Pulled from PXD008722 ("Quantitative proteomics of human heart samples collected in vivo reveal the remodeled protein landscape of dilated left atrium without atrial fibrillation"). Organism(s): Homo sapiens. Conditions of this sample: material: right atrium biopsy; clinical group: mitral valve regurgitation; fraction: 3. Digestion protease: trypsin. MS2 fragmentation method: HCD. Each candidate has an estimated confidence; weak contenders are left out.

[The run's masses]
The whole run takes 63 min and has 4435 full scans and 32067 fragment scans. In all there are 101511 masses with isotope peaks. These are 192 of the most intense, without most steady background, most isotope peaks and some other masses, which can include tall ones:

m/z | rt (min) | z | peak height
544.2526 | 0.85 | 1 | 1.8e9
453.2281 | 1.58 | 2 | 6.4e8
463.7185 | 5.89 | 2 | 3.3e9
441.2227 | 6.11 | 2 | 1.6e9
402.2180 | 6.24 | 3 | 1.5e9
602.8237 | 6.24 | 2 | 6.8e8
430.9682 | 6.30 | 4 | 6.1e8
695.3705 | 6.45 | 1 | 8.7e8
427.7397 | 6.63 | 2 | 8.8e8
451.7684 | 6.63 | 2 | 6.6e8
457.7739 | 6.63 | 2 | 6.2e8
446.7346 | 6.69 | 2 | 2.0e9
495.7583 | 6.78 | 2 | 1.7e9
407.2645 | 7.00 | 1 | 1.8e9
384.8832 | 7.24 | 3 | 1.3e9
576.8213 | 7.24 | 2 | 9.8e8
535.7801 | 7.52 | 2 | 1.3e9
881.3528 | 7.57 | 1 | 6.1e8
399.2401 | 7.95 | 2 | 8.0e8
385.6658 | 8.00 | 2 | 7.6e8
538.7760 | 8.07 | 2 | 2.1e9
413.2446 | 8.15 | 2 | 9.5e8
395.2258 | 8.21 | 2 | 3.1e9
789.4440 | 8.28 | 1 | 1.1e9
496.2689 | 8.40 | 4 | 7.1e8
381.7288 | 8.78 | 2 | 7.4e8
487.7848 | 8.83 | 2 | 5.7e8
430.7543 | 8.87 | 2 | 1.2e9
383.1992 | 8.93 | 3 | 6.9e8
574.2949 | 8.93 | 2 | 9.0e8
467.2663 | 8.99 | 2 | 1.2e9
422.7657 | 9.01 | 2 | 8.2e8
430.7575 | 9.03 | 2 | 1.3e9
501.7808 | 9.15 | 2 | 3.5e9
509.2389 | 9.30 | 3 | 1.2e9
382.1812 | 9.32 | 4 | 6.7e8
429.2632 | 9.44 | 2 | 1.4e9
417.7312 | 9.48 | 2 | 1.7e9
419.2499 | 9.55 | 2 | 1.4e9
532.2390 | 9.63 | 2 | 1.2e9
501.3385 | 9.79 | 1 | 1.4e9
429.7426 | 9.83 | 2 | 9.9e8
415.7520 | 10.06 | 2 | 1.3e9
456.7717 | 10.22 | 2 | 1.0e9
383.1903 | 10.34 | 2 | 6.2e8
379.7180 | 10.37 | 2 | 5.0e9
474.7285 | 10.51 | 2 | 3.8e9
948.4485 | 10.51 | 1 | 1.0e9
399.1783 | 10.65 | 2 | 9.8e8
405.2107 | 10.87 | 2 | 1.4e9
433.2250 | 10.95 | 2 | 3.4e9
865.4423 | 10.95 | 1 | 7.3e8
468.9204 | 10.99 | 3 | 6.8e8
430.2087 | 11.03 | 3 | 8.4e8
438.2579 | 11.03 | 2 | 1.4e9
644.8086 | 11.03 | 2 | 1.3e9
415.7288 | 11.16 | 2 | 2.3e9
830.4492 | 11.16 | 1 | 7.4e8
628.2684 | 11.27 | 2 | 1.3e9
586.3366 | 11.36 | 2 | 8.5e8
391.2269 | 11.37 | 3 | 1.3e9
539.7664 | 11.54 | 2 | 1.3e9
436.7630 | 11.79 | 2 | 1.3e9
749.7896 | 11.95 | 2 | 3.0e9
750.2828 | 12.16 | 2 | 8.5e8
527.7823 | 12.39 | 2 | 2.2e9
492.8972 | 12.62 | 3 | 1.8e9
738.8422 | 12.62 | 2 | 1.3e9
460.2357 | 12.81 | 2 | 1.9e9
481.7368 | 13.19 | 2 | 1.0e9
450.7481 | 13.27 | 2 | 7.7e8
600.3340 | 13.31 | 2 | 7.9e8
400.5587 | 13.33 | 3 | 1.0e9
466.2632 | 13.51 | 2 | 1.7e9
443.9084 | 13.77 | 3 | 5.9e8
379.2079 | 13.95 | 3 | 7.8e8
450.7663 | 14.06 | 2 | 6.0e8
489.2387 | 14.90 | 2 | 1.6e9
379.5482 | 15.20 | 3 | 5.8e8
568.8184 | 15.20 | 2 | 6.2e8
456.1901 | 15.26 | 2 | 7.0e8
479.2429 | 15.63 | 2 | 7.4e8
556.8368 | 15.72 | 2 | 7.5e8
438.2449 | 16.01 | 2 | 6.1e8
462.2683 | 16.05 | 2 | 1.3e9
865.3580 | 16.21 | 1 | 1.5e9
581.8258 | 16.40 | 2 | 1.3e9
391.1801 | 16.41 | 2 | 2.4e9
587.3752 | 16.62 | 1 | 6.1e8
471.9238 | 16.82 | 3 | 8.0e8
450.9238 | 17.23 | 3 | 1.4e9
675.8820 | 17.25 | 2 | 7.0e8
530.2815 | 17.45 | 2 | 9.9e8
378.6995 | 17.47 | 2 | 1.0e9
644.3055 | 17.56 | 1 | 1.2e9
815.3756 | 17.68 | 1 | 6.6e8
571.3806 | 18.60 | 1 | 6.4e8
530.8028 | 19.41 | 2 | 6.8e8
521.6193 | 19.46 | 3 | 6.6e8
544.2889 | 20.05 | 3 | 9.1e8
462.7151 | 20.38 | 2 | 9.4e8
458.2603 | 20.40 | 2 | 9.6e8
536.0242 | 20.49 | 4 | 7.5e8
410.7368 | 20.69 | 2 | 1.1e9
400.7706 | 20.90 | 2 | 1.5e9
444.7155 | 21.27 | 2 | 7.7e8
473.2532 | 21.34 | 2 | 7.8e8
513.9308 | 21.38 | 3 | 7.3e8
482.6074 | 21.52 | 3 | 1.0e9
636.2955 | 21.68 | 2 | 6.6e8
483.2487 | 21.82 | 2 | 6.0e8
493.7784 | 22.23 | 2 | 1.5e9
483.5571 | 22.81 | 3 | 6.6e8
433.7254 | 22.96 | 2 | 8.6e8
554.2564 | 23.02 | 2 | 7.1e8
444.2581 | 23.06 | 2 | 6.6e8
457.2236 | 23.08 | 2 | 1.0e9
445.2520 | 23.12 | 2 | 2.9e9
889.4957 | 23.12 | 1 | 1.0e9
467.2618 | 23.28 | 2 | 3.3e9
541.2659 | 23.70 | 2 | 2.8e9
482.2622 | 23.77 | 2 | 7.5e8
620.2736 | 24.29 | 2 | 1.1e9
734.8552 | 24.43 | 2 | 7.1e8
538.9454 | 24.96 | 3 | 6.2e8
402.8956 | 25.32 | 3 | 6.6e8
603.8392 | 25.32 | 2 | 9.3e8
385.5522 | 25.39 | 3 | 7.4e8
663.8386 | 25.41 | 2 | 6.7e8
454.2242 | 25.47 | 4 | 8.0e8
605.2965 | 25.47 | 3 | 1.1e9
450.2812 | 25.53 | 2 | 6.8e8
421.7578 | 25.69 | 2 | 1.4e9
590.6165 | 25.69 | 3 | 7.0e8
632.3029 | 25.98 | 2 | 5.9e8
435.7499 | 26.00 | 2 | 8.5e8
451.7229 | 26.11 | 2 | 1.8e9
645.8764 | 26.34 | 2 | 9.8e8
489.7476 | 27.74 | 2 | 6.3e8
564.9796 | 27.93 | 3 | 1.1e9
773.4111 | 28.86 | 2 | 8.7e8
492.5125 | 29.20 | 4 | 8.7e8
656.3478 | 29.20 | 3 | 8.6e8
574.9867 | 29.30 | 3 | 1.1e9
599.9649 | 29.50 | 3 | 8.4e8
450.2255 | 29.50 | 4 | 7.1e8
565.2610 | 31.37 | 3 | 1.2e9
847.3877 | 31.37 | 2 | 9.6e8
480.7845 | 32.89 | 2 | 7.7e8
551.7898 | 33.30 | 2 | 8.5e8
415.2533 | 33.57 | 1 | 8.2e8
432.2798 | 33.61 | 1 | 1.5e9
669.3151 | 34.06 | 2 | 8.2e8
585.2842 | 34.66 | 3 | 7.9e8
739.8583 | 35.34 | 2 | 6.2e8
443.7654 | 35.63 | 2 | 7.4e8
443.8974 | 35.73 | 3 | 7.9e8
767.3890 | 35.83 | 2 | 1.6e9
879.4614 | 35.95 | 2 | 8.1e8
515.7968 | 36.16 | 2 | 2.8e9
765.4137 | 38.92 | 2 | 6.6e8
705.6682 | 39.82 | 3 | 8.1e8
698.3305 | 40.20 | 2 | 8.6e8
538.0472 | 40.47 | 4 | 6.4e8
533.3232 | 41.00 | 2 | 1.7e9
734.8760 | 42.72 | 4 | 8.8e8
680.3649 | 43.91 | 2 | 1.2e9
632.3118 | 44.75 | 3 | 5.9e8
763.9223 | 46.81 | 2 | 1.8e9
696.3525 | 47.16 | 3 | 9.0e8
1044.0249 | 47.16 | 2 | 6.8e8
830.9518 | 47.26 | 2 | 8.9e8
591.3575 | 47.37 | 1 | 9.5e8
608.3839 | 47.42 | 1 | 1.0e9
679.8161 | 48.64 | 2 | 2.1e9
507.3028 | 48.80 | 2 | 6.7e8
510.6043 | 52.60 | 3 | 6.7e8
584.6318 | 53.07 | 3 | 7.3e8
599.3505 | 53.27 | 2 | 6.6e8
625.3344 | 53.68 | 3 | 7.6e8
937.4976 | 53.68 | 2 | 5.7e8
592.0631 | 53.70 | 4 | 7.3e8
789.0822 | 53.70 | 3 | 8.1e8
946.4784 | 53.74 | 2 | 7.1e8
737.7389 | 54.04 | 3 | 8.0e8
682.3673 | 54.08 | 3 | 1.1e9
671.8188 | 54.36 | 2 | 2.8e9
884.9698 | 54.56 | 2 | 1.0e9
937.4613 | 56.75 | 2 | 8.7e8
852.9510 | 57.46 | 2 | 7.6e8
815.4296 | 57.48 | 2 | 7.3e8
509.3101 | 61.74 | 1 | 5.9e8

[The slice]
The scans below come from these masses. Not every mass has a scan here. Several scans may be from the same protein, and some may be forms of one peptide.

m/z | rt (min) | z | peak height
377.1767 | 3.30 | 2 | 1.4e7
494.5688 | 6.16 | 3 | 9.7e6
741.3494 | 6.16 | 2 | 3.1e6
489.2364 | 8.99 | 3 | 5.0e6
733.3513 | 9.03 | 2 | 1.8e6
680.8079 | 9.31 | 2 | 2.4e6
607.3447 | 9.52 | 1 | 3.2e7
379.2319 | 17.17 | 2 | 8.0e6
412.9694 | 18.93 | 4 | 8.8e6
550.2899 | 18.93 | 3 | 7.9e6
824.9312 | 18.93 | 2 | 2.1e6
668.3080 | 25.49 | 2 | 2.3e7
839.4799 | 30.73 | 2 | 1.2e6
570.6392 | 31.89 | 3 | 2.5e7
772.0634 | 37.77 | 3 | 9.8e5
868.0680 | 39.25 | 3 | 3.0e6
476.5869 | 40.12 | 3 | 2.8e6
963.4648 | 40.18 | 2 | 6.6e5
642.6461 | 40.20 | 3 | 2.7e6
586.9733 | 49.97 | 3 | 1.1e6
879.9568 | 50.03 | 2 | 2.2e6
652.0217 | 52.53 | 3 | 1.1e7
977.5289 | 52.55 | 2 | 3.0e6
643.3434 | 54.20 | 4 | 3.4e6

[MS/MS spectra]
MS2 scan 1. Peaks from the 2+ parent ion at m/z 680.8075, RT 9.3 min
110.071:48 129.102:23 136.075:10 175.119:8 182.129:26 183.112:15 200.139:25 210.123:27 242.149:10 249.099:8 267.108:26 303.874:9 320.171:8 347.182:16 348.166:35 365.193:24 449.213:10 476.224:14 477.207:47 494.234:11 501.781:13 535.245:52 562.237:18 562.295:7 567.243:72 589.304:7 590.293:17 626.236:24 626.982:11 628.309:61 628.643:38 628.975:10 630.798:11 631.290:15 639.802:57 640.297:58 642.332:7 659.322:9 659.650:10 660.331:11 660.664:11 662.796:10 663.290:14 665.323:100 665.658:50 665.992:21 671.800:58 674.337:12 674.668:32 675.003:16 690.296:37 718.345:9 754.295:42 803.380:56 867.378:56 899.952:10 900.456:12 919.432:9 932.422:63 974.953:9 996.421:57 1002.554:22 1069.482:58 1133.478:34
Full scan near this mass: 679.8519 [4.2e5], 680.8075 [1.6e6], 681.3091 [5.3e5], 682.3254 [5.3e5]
Peptide: QVHEIQSC[Carbamidomethyl]M[Oxidation]GR
ID confidence: 0.99
Close rivals: -
From: Golgi SNAP receptor complex member 2 (GOSR2, O14653)
Peak identities: 110.071 (immonium H), 175.119 (y1), 200.139 (a2), 210.123 (b2-H2O), 347.182 (b3-H2O), 348.166 (b3-NH3), 365.193 (b3), 476.224 (b4-H2O), 477.207 (b4-NH3), 494.234 (b4), 535.245 (y9-CH4SO^2), 562.237 (y5-CH4SO), 567.243 (y9^2), 589.304 (b5-H2O), 590.293 (b5-NH3), 626.236 (y5), 671.800 (prec-H2O^2), 690.296 (y6-CH4SO), 718.345 (b6-NH3), 754.295 (y6), 803.380 (y7-CH4SO), 867.378 (y7), 932.422 (y8-CH4SO), 996.421 (y8), 1069.482 (y9-CH4SO), 1133.478 (y9)

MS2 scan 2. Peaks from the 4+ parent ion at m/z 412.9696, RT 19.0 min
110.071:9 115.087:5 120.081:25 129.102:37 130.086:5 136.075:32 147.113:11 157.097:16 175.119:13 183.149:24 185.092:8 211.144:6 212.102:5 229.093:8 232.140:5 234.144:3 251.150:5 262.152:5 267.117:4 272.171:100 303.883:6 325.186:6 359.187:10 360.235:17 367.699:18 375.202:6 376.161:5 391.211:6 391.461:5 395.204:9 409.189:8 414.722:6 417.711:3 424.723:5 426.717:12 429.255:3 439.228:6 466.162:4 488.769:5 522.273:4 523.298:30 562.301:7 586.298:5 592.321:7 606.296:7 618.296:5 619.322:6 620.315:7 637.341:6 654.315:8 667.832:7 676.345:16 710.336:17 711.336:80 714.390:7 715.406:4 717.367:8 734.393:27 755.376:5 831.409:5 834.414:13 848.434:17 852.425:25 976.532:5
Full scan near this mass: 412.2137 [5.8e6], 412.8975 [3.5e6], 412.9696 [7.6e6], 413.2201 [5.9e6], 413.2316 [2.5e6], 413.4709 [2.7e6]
Peptide: SPINNFKNPNYGRK
ID confidence: 0.99
Close rivals: -
From: Isoform 5 of Integrin beta-1 (ITGB1, P05556-5)
Peak identities: 120.081 (immonium F), 129.102 (y1-H2O), 130.086 (y1-NH3), 136.075 (immonium Y), 147.113 (y1), 157.097 (a2), 185.092 (b2), 262.152 (y4^2), 325.186 (PIN internal), 359.187 (y6-NH3^2), 360.235 (y3), 367.699 (y6^2), 375.202 (y9^3), 376.161 (NNF internal), 391.211 (y13^4), 391.461 (y13^4 M+1), 424.723 (y7^2), 439.228 (PINN internal), 488.769 (y8^2), 523.298 (y4), 562.301 (y9^2), 586.298 (PINNF internal), 619.322 (y10^2), 620.315 (y5-NH3), 637.341 (y5), 667.832 (y11-NH3^2), 676.345 (y11^2), 714.390 (PINNFK internal), 717.367 (y6-NH3), 734.393 (y6), 831.409 (y7-NH3), 848.434 (y7), 976.532 (y8)

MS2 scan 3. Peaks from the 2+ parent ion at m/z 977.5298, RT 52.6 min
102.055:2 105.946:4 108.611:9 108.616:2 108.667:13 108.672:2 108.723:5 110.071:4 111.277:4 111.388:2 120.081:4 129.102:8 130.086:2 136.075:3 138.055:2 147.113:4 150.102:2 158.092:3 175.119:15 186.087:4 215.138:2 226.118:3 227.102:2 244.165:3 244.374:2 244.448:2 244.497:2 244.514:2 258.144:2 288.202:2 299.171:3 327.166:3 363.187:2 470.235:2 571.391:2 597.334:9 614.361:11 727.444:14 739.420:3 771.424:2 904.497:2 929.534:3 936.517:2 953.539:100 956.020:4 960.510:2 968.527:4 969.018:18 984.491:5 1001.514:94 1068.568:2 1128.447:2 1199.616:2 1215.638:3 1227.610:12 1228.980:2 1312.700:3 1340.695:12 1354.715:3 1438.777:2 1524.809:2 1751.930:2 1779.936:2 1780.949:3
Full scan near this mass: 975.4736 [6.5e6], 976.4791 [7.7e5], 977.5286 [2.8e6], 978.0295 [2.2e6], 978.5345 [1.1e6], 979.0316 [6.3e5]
Peptide: NALNGIRFDPEIPQTLR
ID confidence: 0.99
Close rivals: -
From: RNA-binding protein with multiple splicing (RBPMS, Q93062)
Peak identities: 102.055 (immonium E), 120.081 (immonium F), 158.092 (a2), 175.119 (y1), 186.087 (b2), 215.138 (TL internal), 226.118 (PQ internal), 227.102 (PE internal), 288.202 (y2), 299.171 (b3), 327.166 (PQT internal), 470.235 (b5), 597.334 (y5-NH3), 614.361 (y5), 727.444 (y6), 739.420 (b7), 771.424 (y13^2), 936.517 (y8-NH3), 953.539 (y8), 968.527 (prec-H2O^2), 969.018 (prec-NH3^2), 984.491 (b9-NH3), 1001.514 (b9), 1068.568 (y9), 1199.616 (a11), 1215.638 (y10), 1227.610 (b11), 1312.700 (a12), 1340.695 (b12), 1354.715 (y11-NH3), 1524.809 (y13-NH3), 1751.930 (y15-NH3), 1779.936 (b16), 1780.949 (b16 M+1)

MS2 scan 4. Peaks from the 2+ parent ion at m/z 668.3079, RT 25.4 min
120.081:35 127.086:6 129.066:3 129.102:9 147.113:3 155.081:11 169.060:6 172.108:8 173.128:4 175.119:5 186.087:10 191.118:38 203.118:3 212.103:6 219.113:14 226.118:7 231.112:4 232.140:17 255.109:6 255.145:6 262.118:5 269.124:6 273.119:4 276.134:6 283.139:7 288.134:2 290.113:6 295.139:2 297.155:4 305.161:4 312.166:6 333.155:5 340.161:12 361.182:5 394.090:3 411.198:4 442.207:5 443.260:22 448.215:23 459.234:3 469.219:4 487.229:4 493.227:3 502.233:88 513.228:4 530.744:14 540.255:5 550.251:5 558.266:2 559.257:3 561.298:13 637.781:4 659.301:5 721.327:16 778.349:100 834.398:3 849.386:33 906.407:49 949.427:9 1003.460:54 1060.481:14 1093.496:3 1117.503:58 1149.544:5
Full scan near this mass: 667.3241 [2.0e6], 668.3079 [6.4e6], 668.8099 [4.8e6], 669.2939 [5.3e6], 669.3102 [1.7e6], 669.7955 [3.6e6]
Peptide: AFGGPGAGC[Carbamidomethyl]ISEGR
ID confidence: 0.99
Close rivals: -
From: Fructosamine-3-kinase (FN3K, Q9H479)
Peak identities: 120.081 (immonium F), 127.086 (GP-CO internal), 129.066 (GA internal), 155.081 (GP internal), 175.119 (y1), 186.087 (GAG internal), 191.118 (a2), 212.103 (GGP internal), 219.113 (b2), 226.118 (PGA internal), 232.140 (y2), 262.118 (FGG internal), 269.124 (GGPG internal), 276.134 (b3), 283.139 (GPGA internal), 305.161 (a4), 333.155 (b4), 361.182 (y3), 448.215 (y4), 459.234 (a6), 469.219 (b6-H2O), 487.229 (b6), 493.227 (y10-H2O^2), 502.233 (y10^2), 530.744 (y11^2), 540.255 (b7-H2O), 550.251 (y12-H2O^2), 558.266 (b7), 559.257 (y12^2), 561.298 (y5), 659.301 (prec-H2O^2), 721.327 (y6), 778.349 (y7), 849.386 (y8), 906.407 (y9), 1003.460 (y10), 1060.481 (y11), 1117.503 (y12)

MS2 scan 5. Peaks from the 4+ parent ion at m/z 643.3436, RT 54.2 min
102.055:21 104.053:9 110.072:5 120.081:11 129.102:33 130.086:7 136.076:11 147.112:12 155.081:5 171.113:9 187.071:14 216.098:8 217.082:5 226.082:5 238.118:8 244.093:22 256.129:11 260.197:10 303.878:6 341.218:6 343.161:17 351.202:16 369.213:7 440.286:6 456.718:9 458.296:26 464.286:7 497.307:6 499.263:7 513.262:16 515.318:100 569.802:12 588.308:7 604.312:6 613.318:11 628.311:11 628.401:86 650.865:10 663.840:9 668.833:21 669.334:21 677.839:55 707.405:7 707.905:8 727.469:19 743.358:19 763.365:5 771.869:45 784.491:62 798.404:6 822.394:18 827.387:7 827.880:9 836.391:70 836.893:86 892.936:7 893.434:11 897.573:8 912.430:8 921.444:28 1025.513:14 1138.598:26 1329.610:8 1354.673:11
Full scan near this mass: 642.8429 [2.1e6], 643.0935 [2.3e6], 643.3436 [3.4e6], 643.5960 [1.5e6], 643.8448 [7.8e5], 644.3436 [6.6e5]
Peptide: NEVFHREIISEMGELGVLGPTIK at M+2
ID confidence: 0.99
Close rivals: -
From: Glutaryl-CoA dehydrogenase, mitochondrial (GCDH, Q92947)
Peak identities: 102.055 (immonium E), 104.053 (immonium M), 110.072 (immonium H), 120.081 (immonium F), 129.102 (y1-H2O), 130.086 (y1-NH3), 147.112 (y1), 155.081 (GP internal), 171.113 (LG internal), 187.071 (GE internal), 216.098 (a2), 217.082 (SE internal), 226.082 (b2-H2O), 238.118 (GPT-H2O internal), 244.093 (b2), 256.129 (GPT internal), 260.197 (y2), 343.161 (b3), 369.213 (LGPT internal), 440.286 (y4-H2O), 456.718 (b7^2), 458.296 (y4), 497.307 (y5-H2O), 513.262 (b8^2), 515.318 (y5), 569.802 (b9^2), 604.312 (b10-H2O^2), 613.318 (b10^2), 628.401 (y6), 668.833 (b11-H2O^2), 669.334 (b11-H2O^2 M+1), 677.839 (b11^2), 727.469 (y7), 743.358 (b12^2), 771.869 (b13^2), 784.491 (y8), 827.387 (b14-H2O^2), 827.880 (b14-NH3^2), 836.391 (b14^2), 836.893 (b14^2 M+1), 892.936 (b15^2), 893.434 (b15^2 M+1), 897.573 (y9), 912.430 (b7), 921.444 (b16^2), 1025.513 (b8), 1138.598 (b9), 1354.673 (b11)

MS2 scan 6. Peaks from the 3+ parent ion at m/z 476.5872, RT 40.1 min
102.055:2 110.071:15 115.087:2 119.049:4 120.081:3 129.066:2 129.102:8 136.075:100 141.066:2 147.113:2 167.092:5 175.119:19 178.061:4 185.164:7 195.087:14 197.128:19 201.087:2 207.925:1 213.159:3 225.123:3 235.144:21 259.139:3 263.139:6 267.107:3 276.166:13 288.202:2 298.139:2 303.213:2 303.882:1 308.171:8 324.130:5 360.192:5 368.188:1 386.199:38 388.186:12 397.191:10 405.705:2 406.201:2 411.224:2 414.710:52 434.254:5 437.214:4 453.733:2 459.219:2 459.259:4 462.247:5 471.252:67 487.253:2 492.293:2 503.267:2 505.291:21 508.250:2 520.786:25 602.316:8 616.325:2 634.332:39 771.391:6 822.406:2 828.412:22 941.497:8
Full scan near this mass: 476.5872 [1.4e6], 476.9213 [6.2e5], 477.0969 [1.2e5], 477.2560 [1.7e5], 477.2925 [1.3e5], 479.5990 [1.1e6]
Peptide: [Gln->pyro-Glu]-QLYVLGHEAMKR
ID confidence: 0.99
Close rivals: -
From: Ubiquitin-like modifier-activating enzyme 1 (UBA1, P22314)
Peak identities: 102.055 (immonium E), 110.071 (immonium H), 136.075 (immonium Y), 167.092 (GH-CO internal), 175.119 (y1), 185.164 (VL-CO internal), 195.087 (GH internal), 197.128 (a2), 201.087 (EA internal), 213.159 (VL internal), 225.123 (b2), 235.144 (YV-CO internal), 263.139 (YV internal), 267.107 (HE internal), 303.213 (y2), 308.171 (LGH internal), 324.130 (GHE internal), 360.192 (a3), 386.199 (y6^2), 388.186 (b3), 405.705 (y7-H2O^2), 406.201 (y7-NH3^2), 414.710 (y7^2), 434.254 (y3), 437.214 (LGHE internal), 459.259 (a4), 462.247 (y8-H2O^2), 471.252 (y8^2), 487.253 (b4), 505.291 (y4), 520.786 (y9^2), 602.316 (y10^2), 616.325 (y5-H2O), 634.332 (y5), 771.391 (y6), 828.412 (y7), 941.497 (y8)

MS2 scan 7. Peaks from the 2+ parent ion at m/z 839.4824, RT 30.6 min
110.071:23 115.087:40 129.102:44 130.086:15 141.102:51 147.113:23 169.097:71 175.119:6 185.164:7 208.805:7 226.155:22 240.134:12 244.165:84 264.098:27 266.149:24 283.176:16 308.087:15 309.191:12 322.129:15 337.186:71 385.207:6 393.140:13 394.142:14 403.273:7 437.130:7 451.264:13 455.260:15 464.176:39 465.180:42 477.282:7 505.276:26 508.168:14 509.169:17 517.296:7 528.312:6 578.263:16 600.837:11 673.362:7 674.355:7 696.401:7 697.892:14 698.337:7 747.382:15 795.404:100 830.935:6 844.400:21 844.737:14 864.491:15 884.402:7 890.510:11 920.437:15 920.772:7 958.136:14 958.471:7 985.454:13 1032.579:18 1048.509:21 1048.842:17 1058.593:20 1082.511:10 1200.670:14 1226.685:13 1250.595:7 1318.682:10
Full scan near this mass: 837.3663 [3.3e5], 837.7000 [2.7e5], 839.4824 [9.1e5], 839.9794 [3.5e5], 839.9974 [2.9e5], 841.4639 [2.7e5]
Peptide: none found

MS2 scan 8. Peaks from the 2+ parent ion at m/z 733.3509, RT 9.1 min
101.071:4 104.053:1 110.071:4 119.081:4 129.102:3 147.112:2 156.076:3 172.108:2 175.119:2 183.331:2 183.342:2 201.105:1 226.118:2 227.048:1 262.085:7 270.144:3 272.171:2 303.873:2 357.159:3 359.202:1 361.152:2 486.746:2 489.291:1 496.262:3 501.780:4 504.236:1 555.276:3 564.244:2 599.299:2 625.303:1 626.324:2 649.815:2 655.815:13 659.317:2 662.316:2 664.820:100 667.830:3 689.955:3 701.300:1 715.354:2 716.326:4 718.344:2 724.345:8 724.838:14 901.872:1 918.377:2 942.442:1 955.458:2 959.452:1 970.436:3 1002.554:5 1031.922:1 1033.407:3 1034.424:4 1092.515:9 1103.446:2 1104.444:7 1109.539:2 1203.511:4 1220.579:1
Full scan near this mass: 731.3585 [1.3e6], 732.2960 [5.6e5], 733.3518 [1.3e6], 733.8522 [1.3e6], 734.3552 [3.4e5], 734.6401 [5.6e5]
Peptide: MPQPSSGRESPRH
ID confidence: 0.90
Close rivals: -
From: NADH dehydrogenase [ubiquinone] flavoprotein 3, mitochondrial (NDUFV3, P56181)
Peak identities: 101.071 (immonium Q), 104.053 (immonium M), 110.071 (immonium H), 156.076 (y1), 201.105 (a2), 357.159 (b3), 496.262 (y4), 555.276 (y10^2), 625.303 (y5), 655.815 (b12^2), 659.317 (y12-NH3^2), 667.830 (y12^2), 724.345 (prec-H2O^2), 724.838 (prec-NH3^2), 942.442 (a9), 970.436 (b9), 1092.515 (y10-NH3), 1109.539 (y10), 1220.579 (y11-NH3)
Probable co-eluting peptide: TC[Carbamidomethyl]VADESHAGC[Carbamidomethyl]EK [z=2] - 147.112 (y1), 262.085 (b2), 361.152 (b3), 564.244 (y5), 701.300 (y6), 1103.446 (y10)

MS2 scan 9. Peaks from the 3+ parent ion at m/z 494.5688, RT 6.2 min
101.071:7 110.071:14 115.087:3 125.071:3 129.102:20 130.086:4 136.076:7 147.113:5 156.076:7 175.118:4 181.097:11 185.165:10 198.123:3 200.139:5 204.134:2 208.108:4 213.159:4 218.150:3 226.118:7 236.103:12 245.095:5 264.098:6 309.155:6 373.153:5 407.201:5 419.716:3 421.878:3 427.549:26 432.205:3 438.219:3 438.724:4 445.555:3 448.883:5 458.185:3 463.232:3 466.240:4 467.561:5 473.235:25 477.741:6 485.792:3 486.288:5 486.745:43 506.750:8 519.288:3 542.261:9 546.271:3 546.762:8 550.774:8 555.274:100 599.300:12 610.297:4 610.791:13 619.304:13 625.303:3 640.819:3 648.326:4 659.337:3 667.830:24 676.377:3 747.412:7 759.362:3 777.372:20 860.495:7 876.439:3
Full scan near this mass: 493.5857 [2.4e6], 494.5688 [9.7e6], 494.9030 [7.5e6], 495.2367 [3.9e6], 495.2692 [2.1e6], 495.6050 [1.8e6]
Relative to scan 8, this peptide measures about 16.00 Da heavier. Recurring here: that scan's y1, y5, y10^2 and y12^2. Moved by the same mass: scan 8's b3 to 373.153.
Peptide: M[Oxidation]PQPSSGRESPRH
ID confidence: 0.99
Close rivals: -
From: NADH dehydrogenase [ubiquinone] flavoprotein 3, mitochondrial (NDUFV3, P56181)
Peak identities: 101.071 (immonium Q), 110.071 (immonium H), 156.076 (y1), 181.097 (b2-CH4SO), 245.095 (b2), 309.155 (b3-CH4SO), 373.153 (b3), 419.716 (y7^2), 445.555 (y12^3), 463.232 (y8^2), 473.235 (prec-CH4SO^3), 506.750 (y9^2), 546.271 (y10-H2O^2), 546.762 (y10-NH3^2), 555.274 (y10^2), 610.297 (y11-H2O^2), 610.791 (y11-NH3^2), 619.304 (y11^2), 625.303 (y5), 667.830 (y12^2)

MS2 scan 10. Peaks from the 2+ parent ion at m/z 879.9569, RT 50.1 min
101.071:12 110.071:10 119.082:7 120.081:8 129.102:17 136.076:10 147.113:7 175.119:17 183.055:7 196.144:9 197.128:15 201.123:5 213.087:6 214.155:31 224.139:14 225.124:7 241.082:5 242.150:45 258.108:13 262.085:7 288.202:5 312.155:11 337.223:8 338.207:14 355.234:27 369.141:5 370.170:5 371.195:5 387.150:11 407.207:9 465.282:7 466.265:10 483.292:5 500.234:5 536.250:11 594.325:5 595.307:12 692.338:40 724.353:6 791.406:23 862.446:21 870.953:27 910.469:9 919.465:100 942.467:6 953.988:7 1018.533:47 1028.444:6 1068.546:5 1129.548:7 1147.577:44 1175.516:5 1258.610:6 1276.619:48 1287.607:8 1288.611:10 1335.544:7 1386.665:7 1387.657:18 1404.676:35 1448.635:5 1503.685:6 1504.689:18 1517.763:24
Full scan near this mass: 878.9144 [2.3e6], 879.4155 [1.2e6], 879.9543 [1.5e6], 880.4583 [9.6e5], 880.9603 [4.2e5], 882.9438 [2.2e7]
Peptide: QLLQEEVGAVGVETMR
ID confidence: 0.99
Close rivals: -
From: Probable D-lactate dehydrogenase, mitochondrial (LDHD, Q86WU2)
Peak identities: 101.071 (a1), 175.119 (y1), 214.155 (a2), 224.139 (b2-H2O), 225.124 (b2-NH3), 242.150 (b2), 258.108 (QE internal), 337.223 (b3-H2O), 338.207 (b3-NH3), 355.234 (b3), 369.141 (QEE-H2O internal), 371.195 (LQE internal), 387.150 (QEE internal), 407.207 (y3), 465.282 (b4-H2O), 466.265 (b4-NH3), 483.292 (b4), 500.234 (LQEE internal), 536.250 (y4), 594.325 (b5-H2O), 595.307 (b5-NH3), 692.338 (y6), 724.353 (b6-NH3), 791.406 (y7), 862.446 (y8), 870.953 (prec-H2O^2), 919.465 (y9), 1018.533 (y10), 1147.577 (y11), 1258.610 (y12-H2O), 1276.619 (y12), 1386.665 (y13-H2O), 1387.657 (y13-NH3), 1404.676 (y13), 1517.763 (y14)

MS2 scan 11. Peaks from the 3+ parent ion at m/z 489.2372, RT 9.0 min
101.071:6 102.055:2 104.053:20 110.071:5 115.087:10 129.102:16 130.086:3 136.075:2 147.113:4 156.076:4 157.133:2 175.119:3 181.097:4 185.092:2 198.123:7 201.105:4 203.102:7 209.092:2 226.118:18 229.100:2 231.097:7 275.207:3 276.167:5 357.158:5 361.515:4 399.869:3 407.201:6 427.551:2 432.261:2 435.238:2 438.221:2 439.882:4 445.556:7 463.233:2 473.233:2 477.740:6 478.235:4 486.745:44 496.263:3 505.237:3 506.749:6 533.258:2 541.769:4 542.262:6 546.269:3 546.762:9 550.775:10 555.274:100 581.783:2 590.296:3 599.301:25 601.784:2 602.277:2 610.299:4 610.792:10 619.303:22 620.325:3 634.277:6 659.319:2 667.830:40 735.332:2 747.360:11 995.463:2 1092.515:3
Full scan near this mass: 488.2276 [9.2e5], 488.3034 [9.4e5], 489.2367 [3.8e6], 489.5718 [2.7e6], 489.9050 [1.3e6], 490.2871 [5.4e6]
The same neutral mass as scan 8, at another charge and at about the same time. Shared peaks include scan 8's b3, y1, y4, y10^2 and y12^2.
Peptide: MPQPSSGRESPRH
ID confidence: 0.99
Close rivals: -
From: NADH dehydrogenase [ubiquinone] flavoprotein 3, mitochondrial (NDUFV3, P56181)
Peak identities: 101.071 (immonium Q), 102.055 (immonium E), 104.053 (immonium M), 110.071 (immonium H), 156.076 (y1), 185.092 (PS internal), 198.123 (PQ-CO internal), 201.105 (a2), 226.118 (PQ internal), 229.100 (b2), 357.158 (b3), 445.556 (y12^3), 463.233 (y8^2), 496.263 (y4), 506.749 (y9^2), 546.269 (y10-H2O^2), 546.762 (y10-NH3^2), 555.274 (y10^2), 610.299 (y11-H2O^2), 610.792 (y11-NH3^2), 619.303 (y11^2), 659.319 (y12-NH3^2), 667.830 (y12^2), 995.463 (y9-NH3), 1092.515 (y10-NH3)

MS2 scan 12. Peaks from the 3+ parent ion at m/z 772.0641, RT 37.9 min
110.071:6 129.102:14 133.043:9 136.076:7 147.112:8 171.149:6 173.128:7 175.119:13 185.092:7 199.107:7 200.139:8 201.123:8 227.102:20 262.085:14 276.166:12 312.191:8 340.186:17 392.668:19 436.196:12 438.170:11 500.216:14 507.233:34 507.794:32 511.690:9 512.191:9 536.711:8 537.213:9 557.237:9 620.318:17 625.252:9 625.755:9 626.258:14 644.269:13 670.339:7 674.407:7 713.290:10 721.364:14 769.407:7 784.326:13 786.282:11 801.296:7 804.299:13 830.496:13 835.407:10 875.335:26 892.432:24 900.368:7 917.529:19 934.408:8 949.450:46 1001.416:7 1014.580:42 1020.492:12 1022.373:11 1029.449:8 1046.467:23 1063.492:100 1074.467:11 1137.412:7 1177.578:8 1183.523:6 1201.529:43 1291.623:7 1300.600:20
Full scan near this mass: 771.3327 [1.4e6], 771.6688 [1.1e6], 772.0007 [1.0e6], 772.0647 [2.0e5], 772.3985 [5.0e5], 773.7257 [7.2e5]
Peptide: VTTVASHTSDSDVPSGVTEVVVK
ID confidence: 0.90
Close rivals: -
From: Clusterin (CLU, P10909)
Peak identities: 110.071 (immonium H), 129.102 (y1-H2O), 147.112 (y1), 173.128 (y3^2), 201.123 (b2), 507.794 (y10^2), 674.407 (y6), 830.496 (y8), 917.529 (y9), 1014.580 (y10), 1183.523 (b12-H2O), 1201.529 (b12), 1300.600 (b13)

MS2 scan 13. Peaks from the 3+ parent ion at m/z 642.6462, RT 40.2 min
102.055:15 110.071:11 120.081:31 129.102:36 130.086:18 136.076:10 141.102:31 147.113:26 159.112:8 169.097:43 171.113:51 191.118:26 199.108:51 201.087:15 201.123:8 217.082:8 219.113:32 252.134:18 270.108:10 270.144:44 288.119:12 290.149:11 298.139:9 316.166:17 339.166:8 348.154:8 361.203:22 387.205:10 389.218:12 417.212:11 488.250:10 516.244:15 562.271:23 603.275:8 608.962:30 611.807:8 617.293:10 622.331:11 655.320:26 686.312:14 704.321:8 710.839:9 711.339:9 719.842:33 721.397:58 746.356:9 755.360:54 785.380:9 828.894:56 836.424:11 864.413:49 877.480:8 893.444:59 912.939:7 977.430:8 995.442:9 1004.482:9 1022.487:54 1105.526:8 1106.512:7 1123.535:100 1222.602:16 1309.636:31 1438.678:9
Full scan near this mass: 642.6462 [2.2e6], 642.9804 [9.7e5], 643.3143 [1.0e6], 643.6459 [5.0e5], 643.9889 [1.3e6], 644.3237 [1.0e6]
Peptide: TPAFAESVTEGDVRW[Trp->Kynurenin]EK
ID confidence: 0.85
Close rivals: something unlisted, 0.15
From: Dihydrolipoyllysine-residue succinyltransferase component of 2-oxoglutarate dehydrogenase complex, mitochondrial (DLST, P36957)
Peak identities: 102.055 (immonium E), 120.081 (immonium F), 129.102 (y1-H2O), 130.086 (y1-NH3), 141.102 (PA-CO internal), 147.113 (y1), 169.097 (PA internal), 171.113 (a2), 191.118 (AF-CO internal), 199.108 (b2), 201.087 (AE internal), 201.123 (VT internal), 217.082 (ES internal), 219.113 (AF internal), 252.134 (b3-H2O), 270.108 (AES-H2O internal), 270.144 (b3), 288.119 (AES internal), 290.149 (AFA internal), 316.166 (PAF internal), 348.154 (FAE internal), 361.203 (y5^2), 387.205 (PAFA internal), 389.218 (a4), 417.212 (b4), 488.250 (b5), 516.244 (PAFAE internal), 562.271 (y9^2), 603.275 (PAFAES internal), 608.962 (y16^3), 611.807 (y10^2), 617.293 (b6), 622.331 (y4), 655.320 (y11^2), 686.312 (b7-H2O), 704.321 (b7), 710.839 (y12-H2O^2), 711.339 (y12-H2O^2 M+1), 719.842 (y12^2), 721.397 (y5), 746.356 (y13-H2O^2), 755.360 (y13^2), 785.380 (b8-H2O), 828.894 (y14^2), 836.424 (y6), 864.413 (y15^2), 893.444 (y7), 912.939 (y16^2), 1004.482 (y8-H2O), 1022.487 (y8), 1105.526 (y9-H2O), 1106.512 (y9-NH3), 1123.535 (y9), 1222.602 (y10), 1309.636 (y11), 1438.678 (y12)

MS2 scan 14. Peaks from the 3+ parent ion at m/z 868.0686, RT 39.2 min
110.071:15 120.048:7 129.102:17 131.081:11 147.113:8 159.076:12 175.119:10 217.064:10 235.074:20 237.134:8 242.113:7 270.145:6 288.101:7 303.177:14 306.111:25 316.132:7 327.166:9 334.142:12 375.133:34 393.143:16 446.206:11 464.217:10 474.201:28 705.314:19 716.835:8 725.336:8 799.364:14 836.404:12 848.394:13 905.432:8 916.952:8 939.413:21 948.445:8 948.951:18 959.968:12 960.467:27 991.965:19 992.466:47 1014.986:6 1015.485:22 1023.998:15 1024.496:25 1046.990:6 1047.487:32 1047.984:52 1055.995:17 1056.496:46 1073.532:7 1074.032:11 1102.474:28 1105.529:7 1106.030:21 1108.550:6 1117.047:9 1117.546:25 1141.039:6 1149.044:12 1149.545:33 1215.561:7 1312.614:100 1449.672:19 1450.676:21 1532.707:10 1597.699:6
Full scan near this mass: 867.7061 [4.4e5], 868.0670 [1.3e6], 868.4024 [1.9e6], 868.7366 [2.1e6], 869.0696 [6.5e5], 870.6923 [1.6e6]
Peptide: SAM[Oxidation]SVQSSLVM[Oxidation]HPIYAYGSEEQR
ID confidence: 0.99
Close rivals: -
From: Glutaryl-CoA dehydrogenase, mitochondrial (GCDH, Q92947)
Peak identities: 110.071 (immonium H), 131.081 (a2), 159.076 (b2), 175.119 (y1), 217.064 (M[Oxidation]S-H2O internal), 235.074 (M[Oxidation]S internal), 242.113 (b3-CH4SO), 288.101 (b3-H2O), 303.177 (y2), 306.111 (b3), 316.132 (M[Oxidation]SV-H2O internal), 334.142 (M[Oxidation]SV internal), 375.133 (b4-H2O), 393.143 (b4), 474.201 (b5-H2O), 705.314 (y6), 725.336 (y12^2), 848.394 (y14^2), 939.413 (y8), 948.445 (y16^2), 948.951 (y16^2 M+1), 959.968 (y17-CH4SO^2), 960.467 (y17-CH4SO^2 M+1), 991.965 (y17^2), 1023.998 (y18-CH4SO^2), 1024.496 (y18-CH4SO^2 M+1), 1046.990 (y18-H2O^2), 1047.487 (y18-NH3^2), 1047.984 (y18-NH3^2 M+1), 1055.995 (y18^2), 1073.532 (y19-CH4SO^2), 1074.032 (y19-CH4SO^2 M+1), 1102.474 (y9), 1105.529 (y19^2), 1117.047 (y20-CH4SO^2), 1149.044 (y20^2), 1215.561 (y10), 1312.614 (y11), 1449.672 (y12), 1450.676 (y12 M+1), 1532.707 (y13-CH4SO)

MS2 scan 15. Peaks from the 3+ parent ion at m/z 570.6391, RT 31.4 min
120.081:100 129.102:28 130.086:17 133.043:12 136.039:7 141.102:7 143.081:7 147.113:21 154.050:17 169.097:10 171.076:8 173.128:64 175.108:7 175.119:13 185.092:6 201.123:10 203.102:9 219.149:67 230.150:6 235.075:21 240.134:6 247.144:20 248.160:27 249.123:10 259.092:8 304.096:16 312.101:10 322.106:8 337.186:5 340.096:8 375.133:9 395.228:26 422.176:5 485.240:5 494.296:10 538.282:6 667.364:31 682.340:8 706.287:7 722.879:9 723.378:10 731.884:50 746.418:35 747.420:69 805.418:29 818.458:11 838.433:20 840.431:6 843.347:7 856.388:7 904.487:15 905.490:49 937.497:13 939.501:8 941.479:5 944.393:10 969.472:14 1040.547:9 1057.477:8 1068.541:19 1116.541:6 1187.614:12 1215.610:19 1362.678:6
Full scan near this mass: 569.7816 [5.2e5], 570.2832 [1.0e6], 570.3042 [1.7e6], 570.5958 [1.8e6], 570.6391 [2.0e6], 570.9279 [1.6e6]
Peptide: not identified

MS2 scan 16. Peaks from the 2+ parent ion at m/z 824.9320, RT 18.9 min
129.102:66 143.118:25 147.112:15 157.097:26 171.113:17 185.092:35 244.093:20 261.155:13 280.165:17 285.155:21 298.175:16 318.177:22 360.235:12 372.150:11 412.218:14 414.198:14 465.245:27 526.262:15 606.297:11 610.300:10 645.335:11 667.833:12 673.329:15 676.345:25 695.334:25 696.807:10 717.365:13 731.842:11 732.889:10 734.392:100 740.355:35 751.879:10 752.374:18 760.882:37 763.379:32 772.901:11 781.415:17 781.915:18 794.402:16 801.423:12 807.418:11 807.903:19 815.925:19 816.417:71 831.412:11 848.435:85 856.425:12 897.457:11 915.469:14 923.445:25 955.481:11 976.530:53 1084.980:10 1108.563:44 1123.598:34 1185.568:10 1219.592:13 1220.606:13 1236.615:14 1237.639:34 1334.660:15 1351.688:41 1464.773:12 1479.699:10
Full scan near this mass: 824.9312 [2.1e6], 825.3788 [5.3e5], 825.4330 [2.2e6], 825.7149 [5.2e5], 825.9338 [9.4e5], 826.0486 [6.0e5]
Same neutral mass as scan 2, at another charge and at about the same time. Shared peaks include scan 2's b2, y1, y3, y6, y7, y8 and y11^2.
Peptide: SPINNFKNPNYGRK
ID confidence: 0.99
Close rivals: -
From: Isoform 5 of Integrin beta-1 (ITGB1, P05556-5)
Peak identities: 129.102 (y1-H2O), 147.112 (y1), 157.097 (a2), 185.092 (b2), 280.165 (b3-H2O), 298.175 (b3), 360.235 (y3), 412.218 (b4), 526.262 (b5), 645.335 (a6), 667.833 (y11-NH3^2), 673.329 (b6), 676.345 (y11^2), 717.365 (y6-NH3), 732.889 (y12^2), 734.392 (y6), 751.879 (b13^2), 772.901 (y13-NH3^2), 781.415 (y13^2), 781.915 (y13^2 M+1), 801.423 (b7), 815.925 (prec-H2O^2), 816.417 (prec-NH3^2), 831.412 (y7-NH3), 848.435 (y7), 897.457 (b8-H2O), 915.469 (b8), 976.530 (y8), 1123.598 (y9), 1220.606 (y10-NH3), 1237.639 (y10), 1334.660 (y11-NH3), 1351.688 (y11), 1464.773 (y12)
Probable co-eluting peptide: AVNEQGKEVTEFGNK [z=2] - 171.113 (b2), 261.155 (y2), 285.155 (b3), 318.177 (y3), 414.198 (b4), 465.245 (y4), 695.334 (y6), 794.402 (y7), 923.445 (y8), 955.481 (b9), 1108.563 (y10), 1185.568 (b11), 1236.615 (y11), 1479.699 (y13)

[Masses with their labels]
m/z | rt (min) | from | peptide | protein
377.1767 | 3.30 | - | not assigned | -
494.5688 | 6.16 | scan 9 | M[Oxidation]PQPSSGRESPRH | NDUFV3
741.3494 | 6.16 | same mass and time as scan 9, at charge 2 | M[Oxidation]PQPSSGRESPRH | NDUFV3
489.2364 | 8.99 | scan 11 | MPQPSSGRESPRH | NDUFV3
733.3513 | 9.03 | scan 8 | MPQPSSGRESPRH | NDUFV3
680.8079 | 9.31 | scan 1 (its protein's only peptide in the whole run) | QVHEIQSC[Carbamidomethyl]M[Oxidation]GR | GOSR2 (rests on one peptide)
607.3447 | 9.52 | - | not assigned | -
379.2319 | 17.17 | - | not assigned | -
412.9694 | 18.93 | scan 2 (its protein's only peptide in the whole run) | SPINNFKNPNYGRK | ITGB1 (rests on one peptide)
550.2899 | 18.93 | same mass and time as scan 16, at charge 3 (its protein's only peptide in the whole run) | SPINNFKNPNYGRK | ITGB1 (rests on one peptide)
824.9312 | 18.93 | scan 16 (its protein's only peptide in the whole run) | SPINNFKNPNYGRK | ITGB1 (rests on one peptide)
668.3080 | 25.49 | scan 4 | AFGGPGAGC[Carbamidomethyl]ISEGR | FN3K
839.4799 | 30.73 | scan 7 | not assigned | -
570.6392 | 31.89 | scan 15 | not assigned | -
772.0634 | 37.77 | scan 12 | VTTVASHTSDSDVPSGVTEVVVK | CLU
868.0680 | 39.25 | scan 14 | SAM[Oxidation]SVQSSLVM[Oxidation]HPIYAYGSEEQR | GCDH
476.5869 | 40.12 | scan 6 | [Gln->pyro-Glu]-QLYVLGHEAMKR | UBA1
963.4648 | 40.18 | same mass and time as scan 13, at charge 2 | TPAFAESVTEGDVRW[Trp->Kynurenin]EK | DLST
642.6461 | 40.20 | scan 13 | TPAFAESVTEGDVRW[Trp->Kynurenin]EK | DLST
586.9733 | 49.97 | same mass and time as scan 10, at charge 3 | QLLQEEVGAVGVETMR | LDHD
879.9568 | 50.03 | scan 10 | QLLQEEVGAVGVETMR | LDHD
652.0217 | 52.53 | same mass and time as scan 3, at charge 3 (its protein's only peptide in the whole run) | NALNGIRFDPEIPQTLR | RBPMS (rests on one peptide)
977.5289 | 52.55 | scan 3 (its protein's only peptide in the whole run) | NALNGIRFDPEIPQTLR | RBPMS (rests on one peptide)
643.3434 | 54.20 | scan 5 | NEVFHREIISEMGELGVLGPTIK at M+2 | GCDH

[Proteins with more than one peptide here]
- Scans 5 and 14: 2 peptides of Glutaryl-CoA dehydrogenase, mitochondrial (GCDH, Q92947). These scans cover residues 89-111 and 139-161 of its 438 residues.